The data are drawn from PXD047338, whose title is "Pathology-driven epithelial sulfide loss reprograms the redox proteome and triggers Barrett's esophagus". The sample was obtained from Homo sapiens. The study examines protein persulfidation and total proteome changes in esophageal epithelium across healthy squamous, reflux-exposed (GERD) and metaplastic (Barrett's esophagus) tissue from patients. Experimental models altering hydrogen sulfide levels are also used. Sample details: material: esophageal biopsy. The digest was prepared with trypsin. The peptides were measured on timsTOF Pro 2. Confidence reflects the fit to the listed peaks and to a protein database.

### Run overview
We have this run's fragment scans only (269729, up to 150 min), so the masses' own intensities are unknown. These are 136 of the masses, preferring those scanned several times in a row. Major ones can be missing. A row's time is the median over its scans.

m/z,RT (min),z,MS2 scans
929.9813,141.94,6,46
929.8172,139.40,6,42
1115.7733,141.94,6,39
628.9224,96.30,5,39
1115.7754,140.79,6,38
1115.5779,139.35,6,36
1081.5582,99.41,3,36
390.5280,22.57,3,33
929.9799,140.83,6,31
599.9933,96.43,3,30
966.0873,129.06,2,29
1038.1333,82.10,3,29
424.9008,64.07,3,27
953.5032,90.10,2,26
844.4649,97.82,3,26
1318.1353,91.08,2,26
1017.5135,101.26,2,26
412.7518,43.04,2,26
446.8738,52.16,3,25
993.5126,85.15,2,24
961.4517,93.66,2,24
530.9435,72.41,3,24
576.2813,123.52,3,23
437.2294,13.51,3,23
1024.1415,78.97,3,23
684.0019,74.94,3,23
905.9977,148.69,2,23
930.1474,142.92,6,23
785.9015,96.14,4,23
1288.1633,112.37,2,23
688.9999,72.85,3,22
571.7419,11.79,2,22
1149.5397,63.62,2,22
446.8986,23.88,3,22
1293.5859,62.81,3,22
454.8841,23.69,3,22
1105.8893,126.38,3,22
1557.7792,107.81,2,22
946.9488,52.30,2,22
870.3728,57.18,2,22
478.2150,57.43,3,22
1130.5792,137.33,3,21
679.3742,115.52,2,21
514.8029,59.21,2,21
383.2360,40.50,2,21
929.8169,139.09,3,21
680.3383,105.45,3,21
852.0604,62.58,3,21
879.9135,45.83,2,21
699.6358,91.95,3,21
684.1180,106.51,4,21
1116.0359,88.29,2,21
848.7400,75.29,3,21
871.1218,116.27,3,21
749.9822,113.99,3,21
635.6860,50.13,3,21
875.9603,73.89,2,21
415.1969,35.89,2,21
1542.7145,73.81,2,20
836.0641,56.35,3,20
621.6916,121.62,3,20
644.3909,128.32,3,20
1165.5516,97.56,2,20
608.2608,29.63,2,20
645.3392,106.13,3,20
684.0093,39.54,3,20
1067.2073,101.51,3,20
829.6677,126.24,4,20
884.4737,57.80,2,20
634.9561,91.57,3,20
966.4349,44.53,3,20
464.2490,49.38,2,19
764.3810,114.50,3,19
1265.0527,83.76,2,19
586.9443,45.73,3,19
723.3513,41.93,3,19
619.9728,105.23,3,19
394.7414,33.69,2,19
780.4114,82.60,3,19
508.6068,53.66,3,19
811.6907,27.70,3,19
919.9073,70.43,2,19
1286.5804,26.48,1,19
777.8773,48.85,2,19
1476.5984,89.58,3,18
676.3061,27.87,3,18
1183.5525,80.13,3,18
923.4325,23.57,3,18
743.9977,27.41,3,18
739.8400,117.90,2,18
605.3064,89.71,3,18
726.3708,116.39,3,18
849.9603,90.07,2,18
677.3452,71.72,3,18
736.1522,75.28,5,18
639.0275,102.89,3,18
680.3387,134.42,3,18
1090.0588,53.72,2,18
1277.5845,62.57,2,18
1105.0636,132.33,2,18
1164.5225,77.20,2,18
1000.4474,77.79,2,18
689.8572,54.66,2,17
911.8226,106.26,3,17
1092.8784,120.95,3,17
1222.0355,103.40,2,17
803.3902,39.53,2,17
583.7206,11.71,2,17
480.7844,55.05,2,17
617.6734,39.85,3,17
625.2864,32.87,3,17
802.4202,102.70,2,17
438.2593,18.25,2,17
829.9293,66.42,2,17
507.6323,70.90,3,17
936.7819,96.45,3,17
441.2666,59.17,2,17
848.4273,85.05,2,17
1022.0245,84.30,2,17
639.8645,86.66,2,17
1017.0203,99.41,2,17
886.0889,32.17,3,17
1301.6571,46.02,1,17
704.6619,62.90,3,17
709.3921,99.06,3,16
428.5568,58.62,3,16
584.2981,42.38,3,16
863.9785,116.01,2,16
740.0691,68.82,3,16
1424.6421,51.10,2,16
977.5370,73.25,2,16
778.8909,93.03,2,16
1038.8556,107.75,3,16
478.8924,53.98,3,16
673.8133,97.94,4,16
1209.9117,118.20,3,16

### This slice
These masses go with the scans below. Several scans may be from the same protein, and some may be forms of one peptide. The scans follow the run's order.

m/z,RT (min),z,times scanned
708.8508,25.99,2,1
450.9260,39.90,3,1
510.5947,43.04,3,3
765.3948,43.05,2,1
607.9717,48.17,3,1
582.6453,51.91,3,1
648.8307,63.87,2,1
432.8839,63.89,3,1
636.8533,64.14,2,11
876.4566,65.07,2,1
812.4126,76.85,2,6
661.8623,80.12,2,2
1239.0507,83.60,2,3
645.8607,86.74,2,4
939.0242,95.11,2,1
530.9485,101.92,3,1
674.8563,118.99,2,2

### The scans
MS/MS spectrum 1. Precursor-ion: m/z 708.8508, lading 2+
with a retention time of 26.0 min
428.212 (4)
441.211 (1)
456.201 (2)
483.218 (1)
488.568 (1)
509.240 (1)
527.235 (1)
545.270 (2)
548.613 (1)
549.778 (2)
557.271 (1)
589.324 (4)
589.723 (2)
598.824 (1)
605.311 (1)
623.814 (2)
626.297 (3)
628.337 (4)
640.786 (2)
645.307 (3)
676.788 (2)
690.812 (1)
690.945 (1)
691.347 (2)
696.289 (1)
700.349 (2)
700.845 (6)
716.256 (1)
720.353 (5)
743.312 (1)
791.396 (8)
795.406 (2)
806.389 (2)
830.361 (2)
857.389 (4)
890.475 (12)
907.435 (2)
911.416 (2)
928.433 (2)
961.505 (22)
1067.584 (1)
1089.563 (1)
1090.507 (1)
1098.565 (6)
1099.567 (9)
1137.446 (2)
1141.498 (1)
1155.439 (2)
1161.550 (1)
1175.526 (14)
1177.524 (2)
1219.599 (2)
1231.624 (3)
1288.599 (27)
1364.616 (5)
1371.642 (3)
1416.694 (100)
Marked peaks: -
Likeliest peptide: none found

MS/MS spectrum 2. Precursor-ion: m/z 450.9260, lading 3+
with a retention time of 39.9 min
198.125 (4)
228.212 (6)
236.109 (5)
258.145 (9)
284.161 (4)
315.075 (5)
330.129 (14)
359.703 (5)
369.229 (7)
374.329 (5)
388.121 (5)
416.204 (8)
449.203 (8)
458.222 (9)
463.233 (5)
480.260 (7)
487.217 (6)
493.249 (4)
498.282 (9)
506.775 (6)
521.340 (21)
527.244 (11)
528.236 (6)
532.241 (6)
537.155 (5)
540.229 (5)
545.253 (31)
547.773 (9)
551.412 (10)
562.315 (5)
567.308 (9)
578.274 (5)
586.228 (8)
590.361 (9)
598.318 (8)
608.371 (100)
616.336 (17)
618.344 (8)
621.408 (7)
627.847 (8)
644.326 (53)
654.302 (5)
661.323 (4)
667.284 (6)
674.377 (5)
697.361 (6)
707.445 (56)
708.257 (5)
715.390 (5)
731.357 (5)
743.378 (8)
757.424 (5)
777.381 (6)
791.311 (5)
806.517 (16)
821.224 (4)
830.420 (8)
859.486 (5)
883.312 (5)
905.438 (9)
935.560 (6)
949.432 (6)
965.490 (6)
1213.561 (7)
Marked peaks: [(521.34, "y4"), (608.37, "y5 +S"), (707.45, "y6 +V"), (806.52, "y7 +V"), (935.56, "y8 +E"), (545.25, "b5"), (644.33, "b6 +V"), (830.42, "b8 +VS"), (590.36, "y5-H2O"), (198.13, "b2-H2O"), (527.24, "b5-H2O"), (528.24, "b5-NH3"), (330.13, "internal AEE"), (458.22, "internal KAEE")]
Likeliest peptide: SKAEEVVSFVKK - probable, 90%

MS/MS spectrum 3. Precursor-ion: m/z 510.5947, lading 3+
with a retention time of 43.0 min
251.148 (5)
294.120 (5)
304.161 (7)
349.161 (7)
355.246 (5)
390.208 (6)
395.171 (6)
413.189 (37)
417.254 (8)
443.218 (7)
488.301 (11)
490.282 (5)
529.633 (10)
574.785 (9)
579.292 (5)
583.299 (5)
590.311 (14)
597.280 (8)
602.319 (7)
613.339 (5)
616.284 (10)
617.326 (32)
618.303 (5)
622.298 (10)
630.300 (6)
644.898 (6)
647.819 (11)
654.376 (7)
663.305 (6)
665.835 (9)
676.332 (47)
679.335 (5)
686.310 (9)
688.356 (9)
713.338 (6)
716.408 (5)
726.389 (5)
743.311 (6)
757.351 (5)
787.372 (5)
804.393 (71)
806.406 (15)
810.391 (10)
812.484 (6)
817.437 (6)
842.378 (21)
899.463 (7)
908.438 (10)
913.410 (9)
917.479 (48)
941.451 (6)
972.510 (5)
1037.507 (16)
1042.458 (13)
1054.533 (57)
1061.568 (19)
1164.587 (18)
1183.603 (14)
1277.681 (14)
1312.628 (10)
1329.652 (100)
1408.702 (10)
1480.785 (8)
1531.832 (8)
Marked peaks: [(390.21, "y3 +SQR"), (676.33, "y6 +SAQ"), (804.39, "y7 +Q"), (917.48, "y8 +I"), (1054.53, "y9 +H"), (1329.65, "y11 +FQ"), (726.39, "b6"), (787.37, "y7-NH3"), (899.46, "y8-H2O"), (1037.51, "y9-NH3"), (1164.59, "y10-H2O"), (1312.63, "y11-NH3"), (251.15, "internal HI"), (413.19, "internal FQH")]
Likeliest peptide: SIFQHIQSAQSQR - secure, 99%

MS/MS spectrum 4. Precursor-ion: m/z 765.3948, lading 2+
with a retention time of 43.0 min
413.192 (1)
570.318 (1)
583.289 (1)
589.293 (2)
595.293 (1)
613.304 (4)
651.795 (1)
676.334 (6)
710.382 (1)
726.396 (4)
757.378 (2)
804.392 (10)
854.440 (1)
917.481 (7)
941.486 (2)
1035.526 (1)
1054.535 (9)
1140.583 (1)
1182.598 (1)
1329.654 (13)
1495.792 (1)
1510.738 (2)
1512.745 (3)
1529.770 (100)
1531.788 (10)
Same neutral mass as scan 3, at another charge and at about the same time. Recurring here: that scan's b6, y6, y7, y8, y9 and y11.
Marked peaks: [(676.33, "y6"), (804.39, "y7 +Q"), (917.48, "y8 +I"), (1054.54, "y9 +H"), (1182.60, "y10 +Q"), (1329.65, "y11 +F"), (613.30, "b5"), (726.40, "b6 +I"), (854.44, "b7 +Q"), (941.49, "b8 +S"), (1140.58, "b10 +AQ"), (583.29, "y10-NH3²⁺"), (595.29, "b5-H2O"), (1529.77, "precursor"), (413.19, "internal FQH")]
Likeliest peptide: SIFQHIQSAQSQR - secure, 99%

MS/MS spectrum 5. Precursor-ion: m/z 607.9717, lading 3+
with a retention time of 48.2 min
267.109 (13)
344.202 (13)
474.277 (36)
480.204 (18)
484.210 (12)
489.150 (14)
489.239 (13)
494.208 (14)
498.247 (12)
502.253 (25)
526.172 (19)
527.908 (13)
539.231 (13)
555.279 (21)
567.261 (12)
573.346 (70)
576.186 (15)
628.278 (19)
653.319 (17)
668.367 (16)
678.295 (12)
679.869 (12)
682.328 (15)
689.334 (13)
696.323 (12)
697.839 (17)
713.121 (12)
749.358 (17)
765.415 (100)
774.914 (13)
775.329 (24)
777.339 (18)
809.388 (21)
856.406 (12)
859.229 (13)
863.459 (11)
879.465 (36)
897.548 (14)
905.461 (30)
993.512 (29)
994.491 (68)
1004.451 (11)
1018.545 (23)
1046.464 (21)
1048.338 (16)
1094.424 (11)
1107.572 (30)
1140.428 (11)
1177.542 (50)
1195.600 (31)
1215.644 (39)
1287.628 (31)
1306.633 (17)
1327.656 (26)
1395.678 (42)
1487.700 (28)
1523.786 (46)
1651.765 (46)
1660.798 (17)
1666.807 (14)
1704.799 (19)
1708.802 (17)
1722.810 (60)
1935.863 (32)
Marked peaks: [(555.28, "y5"), (668.37, "y6 +L"), (765.42, "y7 +P"), (879.47, "y8 +N"), (994.49, "y9 +D"), (1107.57, "y10 +I"), (697.84, "y13²⁺ +AES"), (1651.77, "y15 +EQ"), (1722.81, "y16 +A"), (628.28, "b6"), (489.24, "y9-NH3²⁺"), (1306.63, "y12-NH3"), (653.32, "y12-H2O²⁺"), (689.33, "y13-NH3²⁺"), (1704.80, "y16-H2O")]
Likeliest peptide: VAEQAESIDNPLHEAAK - secure, 99%

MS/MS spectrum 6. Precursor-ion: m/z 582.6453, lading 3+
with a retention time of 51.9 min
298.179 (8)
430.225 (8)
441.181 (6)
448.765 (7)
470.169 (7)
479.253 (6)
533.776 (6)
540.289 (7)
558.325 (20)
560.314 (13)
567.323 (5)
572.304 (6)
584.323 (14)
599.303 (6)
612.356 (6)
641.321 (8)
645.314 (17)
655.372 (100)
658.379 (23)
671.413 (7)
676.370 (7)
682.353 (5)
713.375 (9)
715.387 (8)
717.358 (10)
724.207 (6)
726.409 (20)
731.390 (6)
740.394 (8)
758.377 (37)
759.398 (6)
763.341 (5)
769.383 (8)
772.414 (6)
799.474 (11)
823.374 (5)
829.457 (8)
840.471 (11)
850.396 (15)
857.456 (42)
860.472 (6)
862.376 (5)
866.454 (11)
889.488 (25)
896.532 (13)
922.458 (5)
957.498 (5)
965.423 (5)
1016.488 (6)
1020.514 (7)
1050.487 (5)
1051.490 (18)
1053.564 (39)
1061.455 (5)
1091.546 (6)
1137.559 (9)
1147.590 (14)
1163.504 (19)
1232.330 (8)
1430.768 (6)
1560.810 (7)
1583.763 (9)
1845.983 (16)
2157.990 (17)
Marked peaks: [(558.33, "y5"), (655.37, "y6 +P"), (726.41, "y7 +A"), (889.49, "y8 +Y"), (758.38, "b7"), (857.46, "b8 +V"), (1020.51, "b9 +Y"), (1091.55, "b10 +A"), (829.46, "a8")]
Likeliest peptide: SGKWEGLVYAPPGKEK - probable, 90%

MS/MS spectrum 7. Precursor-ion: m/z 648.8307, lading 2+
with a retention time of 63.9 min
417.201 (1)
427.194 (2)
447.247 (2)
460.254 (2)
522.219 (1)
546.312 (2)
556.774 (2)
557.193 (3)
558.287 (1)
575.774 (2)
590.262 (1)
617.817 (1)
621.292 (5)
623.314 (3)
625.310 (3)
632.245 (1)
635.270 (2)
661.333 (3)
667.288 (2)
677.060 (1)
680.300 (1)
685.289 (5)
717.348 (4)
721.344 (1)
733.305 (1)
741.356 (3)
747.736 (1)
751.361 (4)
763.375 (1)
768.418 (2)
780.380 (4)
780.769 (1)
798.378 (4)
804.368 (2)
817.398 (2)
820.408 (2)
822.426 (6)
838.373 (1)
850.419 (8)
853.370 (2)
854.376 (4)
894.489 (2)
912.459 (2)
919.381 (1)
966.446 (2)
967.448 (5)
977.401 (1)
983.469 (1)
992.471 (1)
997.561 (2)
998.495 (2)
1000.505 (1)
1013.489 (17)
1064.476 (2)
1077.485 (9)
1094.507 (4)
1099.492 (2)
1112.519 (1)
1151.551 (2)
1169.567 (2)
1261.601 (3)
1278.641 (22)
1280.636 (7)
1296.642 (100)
Marked peaks: [(546.31, "y4"), (685.29, "y5 +D[+23.9581]"), (798.38, "y6 +I"), (998.50, "y8 +SI"), (1112.52, "y9 +N"), (556.77, "y9²⁺"), (751.36, "b7"), (850.42, "b8 +V"), (1013.49, "b9 +Y"), (575.77, "b10²⁺ +H"), (667.29, "y5-H2O"), (1094.51, "y9-H2O")]
Likeliest peptide: ALNSIIDVYHK with an aluminium ion in place of three protons (+23.958 Da); the site is not settled - probable, 90%

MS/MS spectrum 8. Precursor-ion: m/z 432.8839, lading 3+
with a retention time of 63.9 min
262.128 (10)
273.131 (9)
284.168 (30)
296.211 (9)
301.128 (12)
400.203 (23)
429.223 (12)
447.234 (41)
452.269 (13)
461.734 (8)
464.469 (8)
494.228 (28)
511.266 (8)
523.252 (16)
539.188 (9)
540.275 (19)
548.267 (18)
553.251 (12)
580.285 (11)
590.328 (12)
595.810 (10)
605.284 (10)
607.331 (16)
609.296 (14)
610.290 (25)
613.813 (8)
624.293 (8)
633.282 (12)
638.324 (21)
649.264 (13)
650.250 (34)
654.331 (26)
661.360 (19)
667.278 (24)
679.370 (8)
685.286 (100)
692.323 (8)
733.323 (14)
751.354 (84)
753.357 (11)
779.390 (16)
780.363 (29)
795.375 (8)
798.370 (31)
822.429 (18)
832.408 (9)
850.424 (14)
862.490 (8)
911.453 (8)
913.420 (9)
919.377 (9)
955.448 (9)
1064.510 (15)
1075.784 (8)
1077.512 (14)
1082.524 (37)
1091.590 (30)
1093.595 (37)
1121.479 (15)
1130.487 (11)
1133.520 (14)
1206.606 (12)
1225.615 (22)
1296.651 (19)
The same neutral mass as scan 7, at another charge and at about the same time. Shared peaks include scan 7's b7, b8, y5 and y6.
Marked peaks: [(284.17, "y2 +HK"), (447.23, "y3 +Y"), (685.29, "y5 +D[+23.9581]V"), (798.37, "y6 +I"), (911.45, "y7 +I"), (1225.62, "y10 +LNS"), (751.35, "b7"), (850.42, "b8 +V"), (429.22, "y3-H2O"), (667.28, "y5-H2O"), (780.36, "y6-H2O"), (832.41, "b8-H2O"), (1133.52, "b10-NH3"), (822.43, "a8"), (1296.65, "precursor")]
Likeliest peptide: ALNSIIDVYHK with an aluminium ion in place of three protons (+23.958 Da); the site is not settled - probable, 90%

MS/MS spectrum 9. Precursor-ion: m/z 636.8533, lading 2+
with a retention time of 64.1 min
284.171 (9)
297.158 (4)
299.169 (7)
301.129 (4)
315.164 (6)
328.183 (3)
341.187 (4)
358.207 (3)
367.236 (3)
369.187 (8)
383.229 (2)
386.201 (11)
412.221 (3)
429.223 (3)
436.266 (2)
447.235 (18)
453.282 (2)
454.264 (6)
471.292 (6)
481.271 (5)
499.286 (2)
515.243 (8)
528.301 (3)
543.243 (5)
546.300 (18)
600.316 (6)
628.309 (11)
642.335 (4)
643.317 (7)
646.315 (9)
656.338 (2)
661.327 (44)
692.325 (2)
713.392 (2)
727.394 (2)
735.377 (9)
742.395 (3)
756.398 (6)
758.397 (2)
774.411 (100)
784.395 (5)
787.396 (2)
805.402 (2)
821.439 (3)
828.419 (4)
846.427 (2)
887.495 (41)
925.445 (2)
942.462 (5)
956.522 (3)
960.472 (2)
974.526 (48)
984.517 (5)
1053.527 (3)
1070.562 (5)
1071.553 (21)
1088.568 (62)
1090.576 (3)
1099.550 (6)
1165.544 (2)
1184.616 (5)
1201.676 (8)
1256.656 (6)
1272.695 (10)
Compared with scan 8, the neutral mass is about 23.94 Da lighter. The peaks in common include scan 8's y2 and y3. Shifted by that mass: that scan's y7 to 887.50.
Marked peaks: [(284.17, "y2 +HK"), (447.24, "y3 +Y"), (546.30, "y4 +V"), (661.33, "y5 +D"), (774.41, "y6 +I"), (887.50, "y7 +I"), (974.53, "y8 +S"), (1088.57, "y9 +N"), (299.17, "b3 +ALN"), (386.20, "b4 +S"), (499.29, "b5 +I"), (727.39, "b7 +ID"), (429.22, "y3-H2O"), (643.32, "y5-H2O"), (756.40, "y6-H2O"), (956.52, "y8-H2O"), (1070.56, "y9-H2O"), (1071.55, "y9-NH3"), (1184.62, "y10-NH3"), (481.27, "b5-H2O"), (358.21, "a4"), (471.29, "a5"), (1272.70, "precursor"), (301.13, "internal YH"), (315.16, "internal LNS"), (328.18, "internal IDV")]
Likeliest peptide: ALNSIIDVYHK - secure, 99%

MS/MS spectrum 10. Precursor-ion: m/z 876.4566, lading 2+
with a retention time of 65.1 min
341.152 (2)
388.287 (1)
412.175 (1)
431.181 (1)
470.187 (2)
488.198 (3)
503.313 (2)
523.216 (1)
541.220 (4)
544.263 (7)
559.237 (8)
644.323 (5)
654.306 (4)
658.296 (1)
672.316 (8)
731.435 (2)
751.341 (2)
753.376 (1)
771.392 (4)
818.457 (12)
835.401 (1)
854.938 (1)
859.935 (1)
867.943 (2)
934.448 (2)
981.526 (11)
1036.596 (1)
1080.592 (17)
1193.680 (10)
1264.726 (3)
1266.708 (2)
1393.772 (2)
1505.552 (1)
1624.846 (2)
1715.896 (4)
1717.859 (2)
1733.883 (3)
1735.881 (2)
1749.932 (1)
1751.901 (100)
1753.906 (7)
Marked peaks: [(388.29, "y3 +LKK"), (503.31, "y4 +D"), (731.44, "y6 +DI"), (818.46, "y7 +S"), (981.53, "y8 +Y"), (1080.59, "y9 +V"), (1193.68, "y10 +I"), (1264.73, "y11 +A"), (1393.77, "y12 +E"), (488.20, "b5"), (559.24, "b6 +A"), (672.32, "b7 +I"), (771.39, "b8 +V"), (934.45, "b9 +Y"), (341.15, "b4-H2O"), (470.19, "b5-H2O"), (541.22, "b6-H2O"), (654.31, "b7-H2O"), (753.38, "b8-H2O"), (644.32, "a7"), (867.94, "precursor-NH3²⁺"), (1751.90, "precursor")]
Likeliest peptide: AGTEEAIVYSDIDLKK - secure, 99%

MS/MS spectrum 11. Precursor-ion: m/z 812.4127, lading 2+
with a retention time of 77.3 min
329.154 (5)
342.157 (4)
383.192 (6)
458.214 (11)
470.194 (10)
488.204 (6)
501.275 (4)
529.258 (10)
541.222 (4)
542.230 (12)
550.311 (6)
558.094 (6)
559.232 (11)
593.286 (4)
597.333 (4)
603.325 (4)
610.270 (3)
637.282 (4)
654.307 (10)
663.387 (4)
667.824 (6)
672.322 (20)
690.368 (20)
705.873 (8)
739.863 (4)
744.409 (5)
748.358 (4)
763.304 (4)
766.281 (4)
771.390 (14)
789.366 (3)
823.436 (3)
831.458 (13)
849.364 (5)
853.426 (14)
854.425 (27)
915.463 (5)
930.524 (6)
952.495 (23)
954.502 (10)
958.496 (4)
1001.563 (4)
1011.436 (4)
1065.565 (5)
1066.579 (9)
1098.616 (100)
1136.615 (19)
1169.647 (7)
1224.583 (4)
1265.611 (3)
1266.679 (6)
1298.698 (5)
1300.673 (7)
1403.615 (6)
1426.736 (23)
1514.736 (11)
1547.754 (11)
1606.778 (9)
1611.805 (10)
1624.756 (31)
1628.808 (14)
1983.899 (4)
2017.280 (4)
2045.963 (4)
Relative to scan 10, the neutral mass is about 128.09 Da lighter. Shared peaks include that scan's b5, b6, b7 and b8. Moved by the same mass: scan 10's y7 to 690.37 (y6 here), y8 to 853.43 (y7 here), y9 to 952.50 (y8 here), y11 to 1136.62 (y10 here).
Marked peaks: [(603.33, "y5"), (690.37, "y6 +S"), (853.43, "y7 +Y"), (952.50, "y8 +V"), (1065.57, "y9 +I"), (1136.62, "y10 +A"), (488.20, "b5"), (559.23, "b6 +A"), (672.32, "b7 +I"), (771.39, "b8 +V"), (739.86, "y13-NH3²⁺"), (470.19, "b5-H2O"), (541.22, "b6-H2O"), (654.31, "b7-H2O")]
Likeliest peptide: AGTEEAIVYSDIDLK - probable, 90%

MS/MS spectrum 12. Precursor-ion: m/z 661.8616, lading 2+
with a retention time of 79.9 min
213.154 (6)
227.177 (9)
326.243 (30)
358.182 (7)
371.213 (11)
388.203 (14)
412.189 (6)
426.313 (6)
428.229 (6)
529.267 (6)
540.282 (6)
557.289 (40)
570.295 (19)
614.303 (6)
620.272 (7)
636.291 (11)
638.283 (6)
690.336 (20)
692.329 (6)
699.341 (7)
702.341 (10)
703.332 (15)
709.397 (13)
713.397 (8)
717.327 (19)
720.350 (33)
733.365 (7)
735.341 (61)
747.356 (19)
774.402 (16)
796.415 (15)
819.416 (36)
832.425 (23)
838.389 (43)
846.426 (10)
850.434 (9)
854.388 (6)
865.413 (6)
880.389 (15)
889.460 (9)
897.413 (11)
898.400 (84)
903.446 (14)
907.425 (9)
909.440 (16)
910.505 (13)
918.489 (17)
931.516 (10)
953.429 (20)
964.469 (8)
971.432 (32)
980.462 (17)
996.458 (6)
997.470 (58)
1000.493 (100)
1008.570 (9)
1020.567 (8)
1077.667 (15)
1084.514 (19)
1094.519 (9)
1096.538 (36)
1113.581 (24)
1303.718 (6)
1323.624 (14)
Marked peaks: [(997.47, "y7"), (1096.54, "y8 +V"), (227.18, "b2 +LL"), (326.24, "b3 +V")]
Likeliest peptide: LLVHQRM[+31.9898]HTR - outside chance, 30%

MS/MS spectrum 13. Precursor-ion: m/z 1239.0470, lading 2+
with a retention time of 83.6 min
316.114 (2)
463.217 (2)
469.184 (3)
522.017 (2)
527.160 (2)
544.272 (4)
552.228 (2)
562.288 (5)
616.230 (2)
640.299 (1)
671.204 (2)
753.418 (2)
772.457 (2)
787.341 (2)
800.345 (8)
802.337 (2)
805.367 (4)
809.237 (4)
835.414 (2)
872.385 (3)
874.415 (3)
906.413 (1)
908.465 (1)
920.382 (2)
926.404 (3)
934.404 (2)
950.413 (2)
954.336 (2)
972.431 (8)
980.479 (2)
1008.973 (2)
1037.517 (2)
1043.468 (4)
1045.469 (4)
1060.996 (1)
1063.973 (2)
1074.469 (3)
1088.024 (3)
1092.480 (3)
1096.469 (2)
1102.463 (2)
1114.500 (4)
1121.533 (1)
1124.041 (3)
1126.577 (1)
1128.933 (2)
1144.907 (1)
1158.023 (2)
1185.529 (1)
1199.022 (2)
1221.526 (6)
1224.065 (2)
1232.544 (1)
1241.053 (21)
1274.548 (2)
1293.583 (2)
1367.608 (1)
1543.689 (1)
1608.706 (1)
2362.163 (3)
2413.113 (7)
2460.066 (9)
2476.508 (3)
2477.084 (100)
Marked peaks: [(469.18, "y3 +M[+31.9898]MR"), (616.23, "y4 +M[+15.9949]"), (800.35, "y6 +AI"), (972.43, "y8 +TA"), (1043.47, "y9 +A"), (1114.50, "y10 +A"), (1185.53, "y11 +A"), (1543.69, "y15"), (463.22, "b4"), (562.29, "b5 +V"), (805.37, "b7 +NE"), (934.40, "b8 +E"), (1092.48, "b10 +GT"), (1221.53, "b11 +E"), (552.23, "y4-CH4SO"), (1367.61, "y13-H2O"), (544.27, "b5-H2O"), (1074.47, "b10-H2O"), (1274.55, "b12-H2O"), (906.41, "a8"), (2477.08, "precursor"), (316.11, "internal EEG")]
Likeliest peptide: SFVEVNEEGTEAAAATAAIM[+15.9949]M[+31.9898]MR - uncertain, 40% or SFVEVNEEGTEAAAATAAIM[+15.9949]MM[+31.9898]R - uncertain, 40% or SFVEVNEEGTEAAAATAAIMM[+31.9898]M[+15.9949]R - outside chance, 5%

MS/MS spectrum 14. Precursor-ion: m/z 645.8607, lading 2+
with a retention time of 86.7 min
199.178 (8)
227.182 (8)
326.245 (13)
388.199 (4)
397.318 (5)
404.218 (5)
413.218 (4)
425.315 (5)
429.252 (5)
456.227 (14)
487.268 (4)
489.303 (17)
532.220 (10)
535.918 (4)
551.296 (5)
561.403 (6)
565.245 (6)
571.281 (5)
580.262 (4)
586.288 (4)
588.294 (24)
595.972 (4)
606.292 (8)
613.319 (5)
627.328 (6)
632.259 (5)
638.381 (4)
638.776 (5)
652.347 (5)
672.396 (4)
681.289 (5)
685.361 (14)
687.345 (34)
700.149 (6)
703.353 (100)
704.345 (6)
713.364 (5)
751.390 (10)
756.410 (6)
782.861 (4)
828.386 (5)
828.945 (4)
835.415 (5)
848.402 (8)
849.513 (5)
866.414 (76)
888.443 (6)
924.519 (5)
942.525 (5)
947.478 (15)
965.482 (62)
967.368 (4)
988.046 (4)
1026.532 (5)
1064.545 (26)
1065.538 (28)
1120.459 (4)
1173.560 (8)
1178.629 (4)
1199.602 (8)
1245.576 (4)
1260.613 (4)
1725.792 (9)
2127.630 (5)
Marked peaks: [(413.22, "y3 +HTR"), (965.48, "y7"), (1064.55, "y8 +V"), (326.25, "b3 +LLV"), (947.48, "y7-H2O"), (199.18, "a2")]
Likeliest peptide: LLVHQRMHTR - probable, 90%

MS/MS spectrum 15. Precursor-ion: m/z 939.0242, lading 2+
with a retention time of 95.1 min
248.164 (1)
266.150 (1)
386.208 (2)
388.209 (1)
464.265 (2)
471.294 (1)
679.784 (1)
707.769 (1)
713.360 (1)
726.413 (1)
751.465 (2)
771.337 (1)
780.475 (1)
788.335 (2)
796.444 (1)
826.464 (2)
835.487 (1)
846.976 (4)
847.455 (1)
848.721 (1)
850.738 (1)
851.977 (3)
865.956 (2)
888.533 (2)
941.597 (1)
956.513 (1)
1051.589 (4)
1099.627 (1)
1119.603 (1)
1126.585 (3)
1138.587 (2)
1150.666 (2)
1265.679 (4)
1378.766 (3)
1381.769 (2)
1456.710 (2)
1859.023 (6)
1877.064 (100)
Against scan 9, the neutral mass is about 604.34 Da heavier. Shared peaks include scan 9's b4. Moved by the same mass: scan 9's y2 to 888.53 (y7 here), y3 to 1051.59 (y8 here), y4 to 1150.67 (y9 here), y5 to 1265.68 (y10 here), y6 to 1378.77 (y11 here).
Marked peaks: [(751.47, "y6"), (888.53, "y7 +H"), (1051.59, "y8 +Y"), (1150.67, "y9 +V"), (1265.68, "y10 +D"), (1378.77, "y11 +I"), (846.98, "y14²⁺ +NSI"), (386.21, "b4"), (826.46, "b8"), (1126.59, "b10 +YH")]
Likeliest peptide: ALNSIIDVYHKYSLIK - secure, 99%

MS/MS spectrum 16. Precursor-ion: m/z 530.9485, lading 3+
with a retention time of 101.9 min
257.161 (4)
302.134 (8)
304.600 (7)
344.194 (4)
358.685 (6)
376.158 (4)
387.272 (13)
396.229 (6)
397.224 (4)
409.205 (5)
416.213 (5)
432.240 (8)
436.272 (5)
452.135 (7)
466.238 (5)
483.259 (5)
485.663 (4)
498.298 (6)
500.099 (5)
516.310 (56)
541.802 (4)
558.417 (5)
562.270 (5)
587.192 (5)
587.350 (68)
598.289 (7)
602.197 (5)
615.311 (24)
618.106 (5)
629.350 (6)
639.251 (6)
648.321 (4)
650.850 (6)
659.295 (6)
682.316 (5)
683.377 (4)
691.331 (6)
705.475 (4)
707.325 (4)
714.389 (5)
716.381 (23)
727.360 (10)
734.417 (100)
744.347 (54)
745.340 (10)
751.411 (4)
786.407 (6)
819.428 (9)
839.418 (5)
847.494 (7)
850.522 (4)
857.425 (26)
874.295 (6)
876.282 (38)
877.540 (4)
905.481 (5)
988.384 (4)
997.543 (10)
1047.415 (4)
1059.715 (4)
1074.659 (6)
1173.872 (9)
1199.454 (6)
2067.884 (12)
Marked peaks: [(387.27, "y3 +IVR"), (516.31, "y4 +E"), (587.35, "y5 +A"), (734.42, "y6 +F"), (847.49, "y7 +L"), (615.31, "b6"), (744.35, "b7 +E"), (857.43, "b8 +L"), (257.16, "y2-NH3"), (498.30, "y4-H2O"), (483.26, "b5-NH3"), (598.29, "b6-NH3"), (839.42, "b8-H2O"), (302.13, "internal SVD")]
Likeliest peptide: NKASVDELFAEIVR - probable, 90%

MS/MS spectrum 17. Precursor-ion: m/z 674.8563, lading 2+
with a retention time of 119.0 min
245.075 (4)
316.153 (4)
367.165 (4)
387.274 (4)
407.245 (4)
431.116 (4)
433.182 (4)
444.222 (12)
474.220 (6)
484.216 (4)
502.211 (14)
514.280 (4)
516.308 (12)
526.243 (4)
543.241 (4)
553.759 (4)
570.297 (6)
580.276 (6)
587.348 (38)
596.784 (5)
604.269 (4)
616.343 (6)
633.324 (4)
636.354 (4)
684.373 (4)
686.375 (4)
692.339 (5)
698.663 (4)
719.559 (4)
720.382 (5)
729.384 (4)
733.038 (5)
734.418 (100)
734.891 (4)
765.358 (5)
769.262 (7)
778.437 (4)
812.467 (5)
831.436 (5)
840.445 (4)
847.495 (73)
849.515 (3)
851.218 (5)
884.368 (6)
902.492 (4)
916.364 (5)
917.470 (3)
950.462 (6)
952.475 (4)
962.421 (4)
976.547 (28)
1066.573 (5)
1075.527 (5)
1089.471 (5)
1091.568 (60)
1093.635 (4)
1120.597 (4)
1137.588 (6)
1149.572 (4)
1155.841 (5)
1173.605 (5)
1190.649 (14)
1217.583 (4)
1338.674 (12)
Compared with scan 16, this peptide measures about 242.13 Da lighter. Recurring here: scan 16's y3, y4, y5, y6 and y7. Shifted by that mass: scan 16's b7 to 502.21 (b5 here).
Marked peaks: [(387.27, "y3 +IVR"), (516.31, "y4 +E"), (587.35, "y5 +A"), (734.42, "y6 +F"), (847.50, "y7 +L"), (976.55, "y8 +E"), (1091.57, "y9 +D"), (1190.65, "y10 +V"), (502.21, "b5"), (1075.53, "b10"), (1173.61, "y10-NH3"), (474.22, "a5"), (245.08, "internal DE")]
Likeliest peptide: ASVDELFAEIVR - secure, 99%

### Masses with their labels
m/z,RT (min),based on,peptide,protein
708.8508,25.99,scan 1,no label,-
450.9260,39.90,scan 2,SKAEEVVSFVKK,FUNDC2
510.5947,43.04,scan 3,SIFQHIQSAQSQR,THRAP3
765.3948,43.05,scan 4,SIFQHIQSAQSQR,THRAP3
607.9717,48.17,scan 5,VAEQAESIDNPLHEAAK,OSTF1
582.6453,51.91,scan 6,SGKWEGLVYAPPGKEK,THRAP3
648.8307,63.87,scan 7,ALNSIIDVYHK with an aluminium ion in place of three protons (+23.958 Da) (unlocalised),S100A8
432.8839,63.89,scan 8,"ALNSIIDVYHK, carrying an aluminium ion in place of three protons (+23.958 Da) at an undetermined site",S100A8
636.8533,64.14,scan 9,ALNSIIDVYHK,S100A8
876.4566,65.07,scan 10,AGTEEAIVYSDIDLKK,NIT2
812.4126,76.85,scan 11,AGTEEAIVYSDIDLK,NIT2
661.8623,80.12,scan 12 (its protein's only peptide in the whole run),LLVHQRM[+31.9898]HTR (only a guess),"ZNF268, if the peptide is right (rests on one peptide)"
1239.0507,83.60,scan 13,SFVEVNEEGTEAAAATAAIM[+15.9949]M[+31.9898]MR (site uncertain),SERPINB6
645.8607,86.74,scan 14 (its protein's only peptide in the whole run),LLVHQRMHTR,ZNF268 (rests on one peptide)
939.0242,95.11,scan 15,ALNSIIDVYHKYSLIK,S100A8
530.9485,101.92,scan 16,NKASVDELFAEIVR,RAP2B
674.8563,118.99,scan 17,ASVDELFAEIVR,RAP2B

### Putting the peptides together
- Scans 3, 4 and 6: 2 peptides of Thyroid hormone receptor-associated protein 3 (THRAP3, Q9Y2W1). These scans cover residues 468-483 and 609-621 of its 955 residues.
- Scans 7, 8, 9 and 15: 2 peptides of Protein S100-A8 (S100A8, P05109). These scans cover residues 8-23 of its 93 residues.
- Scans 10 and 11: 2 peptides of Omega-amidase NIT2 (NIT2, Q9NQR4). These scans cover residues 235-250 of its 276 residues.
- Scans 16 and 17: 2 peptides of Ras-related protein Rap-2b (RAP2B, P61225). These scans cover residues 149-162 of its 183 residues.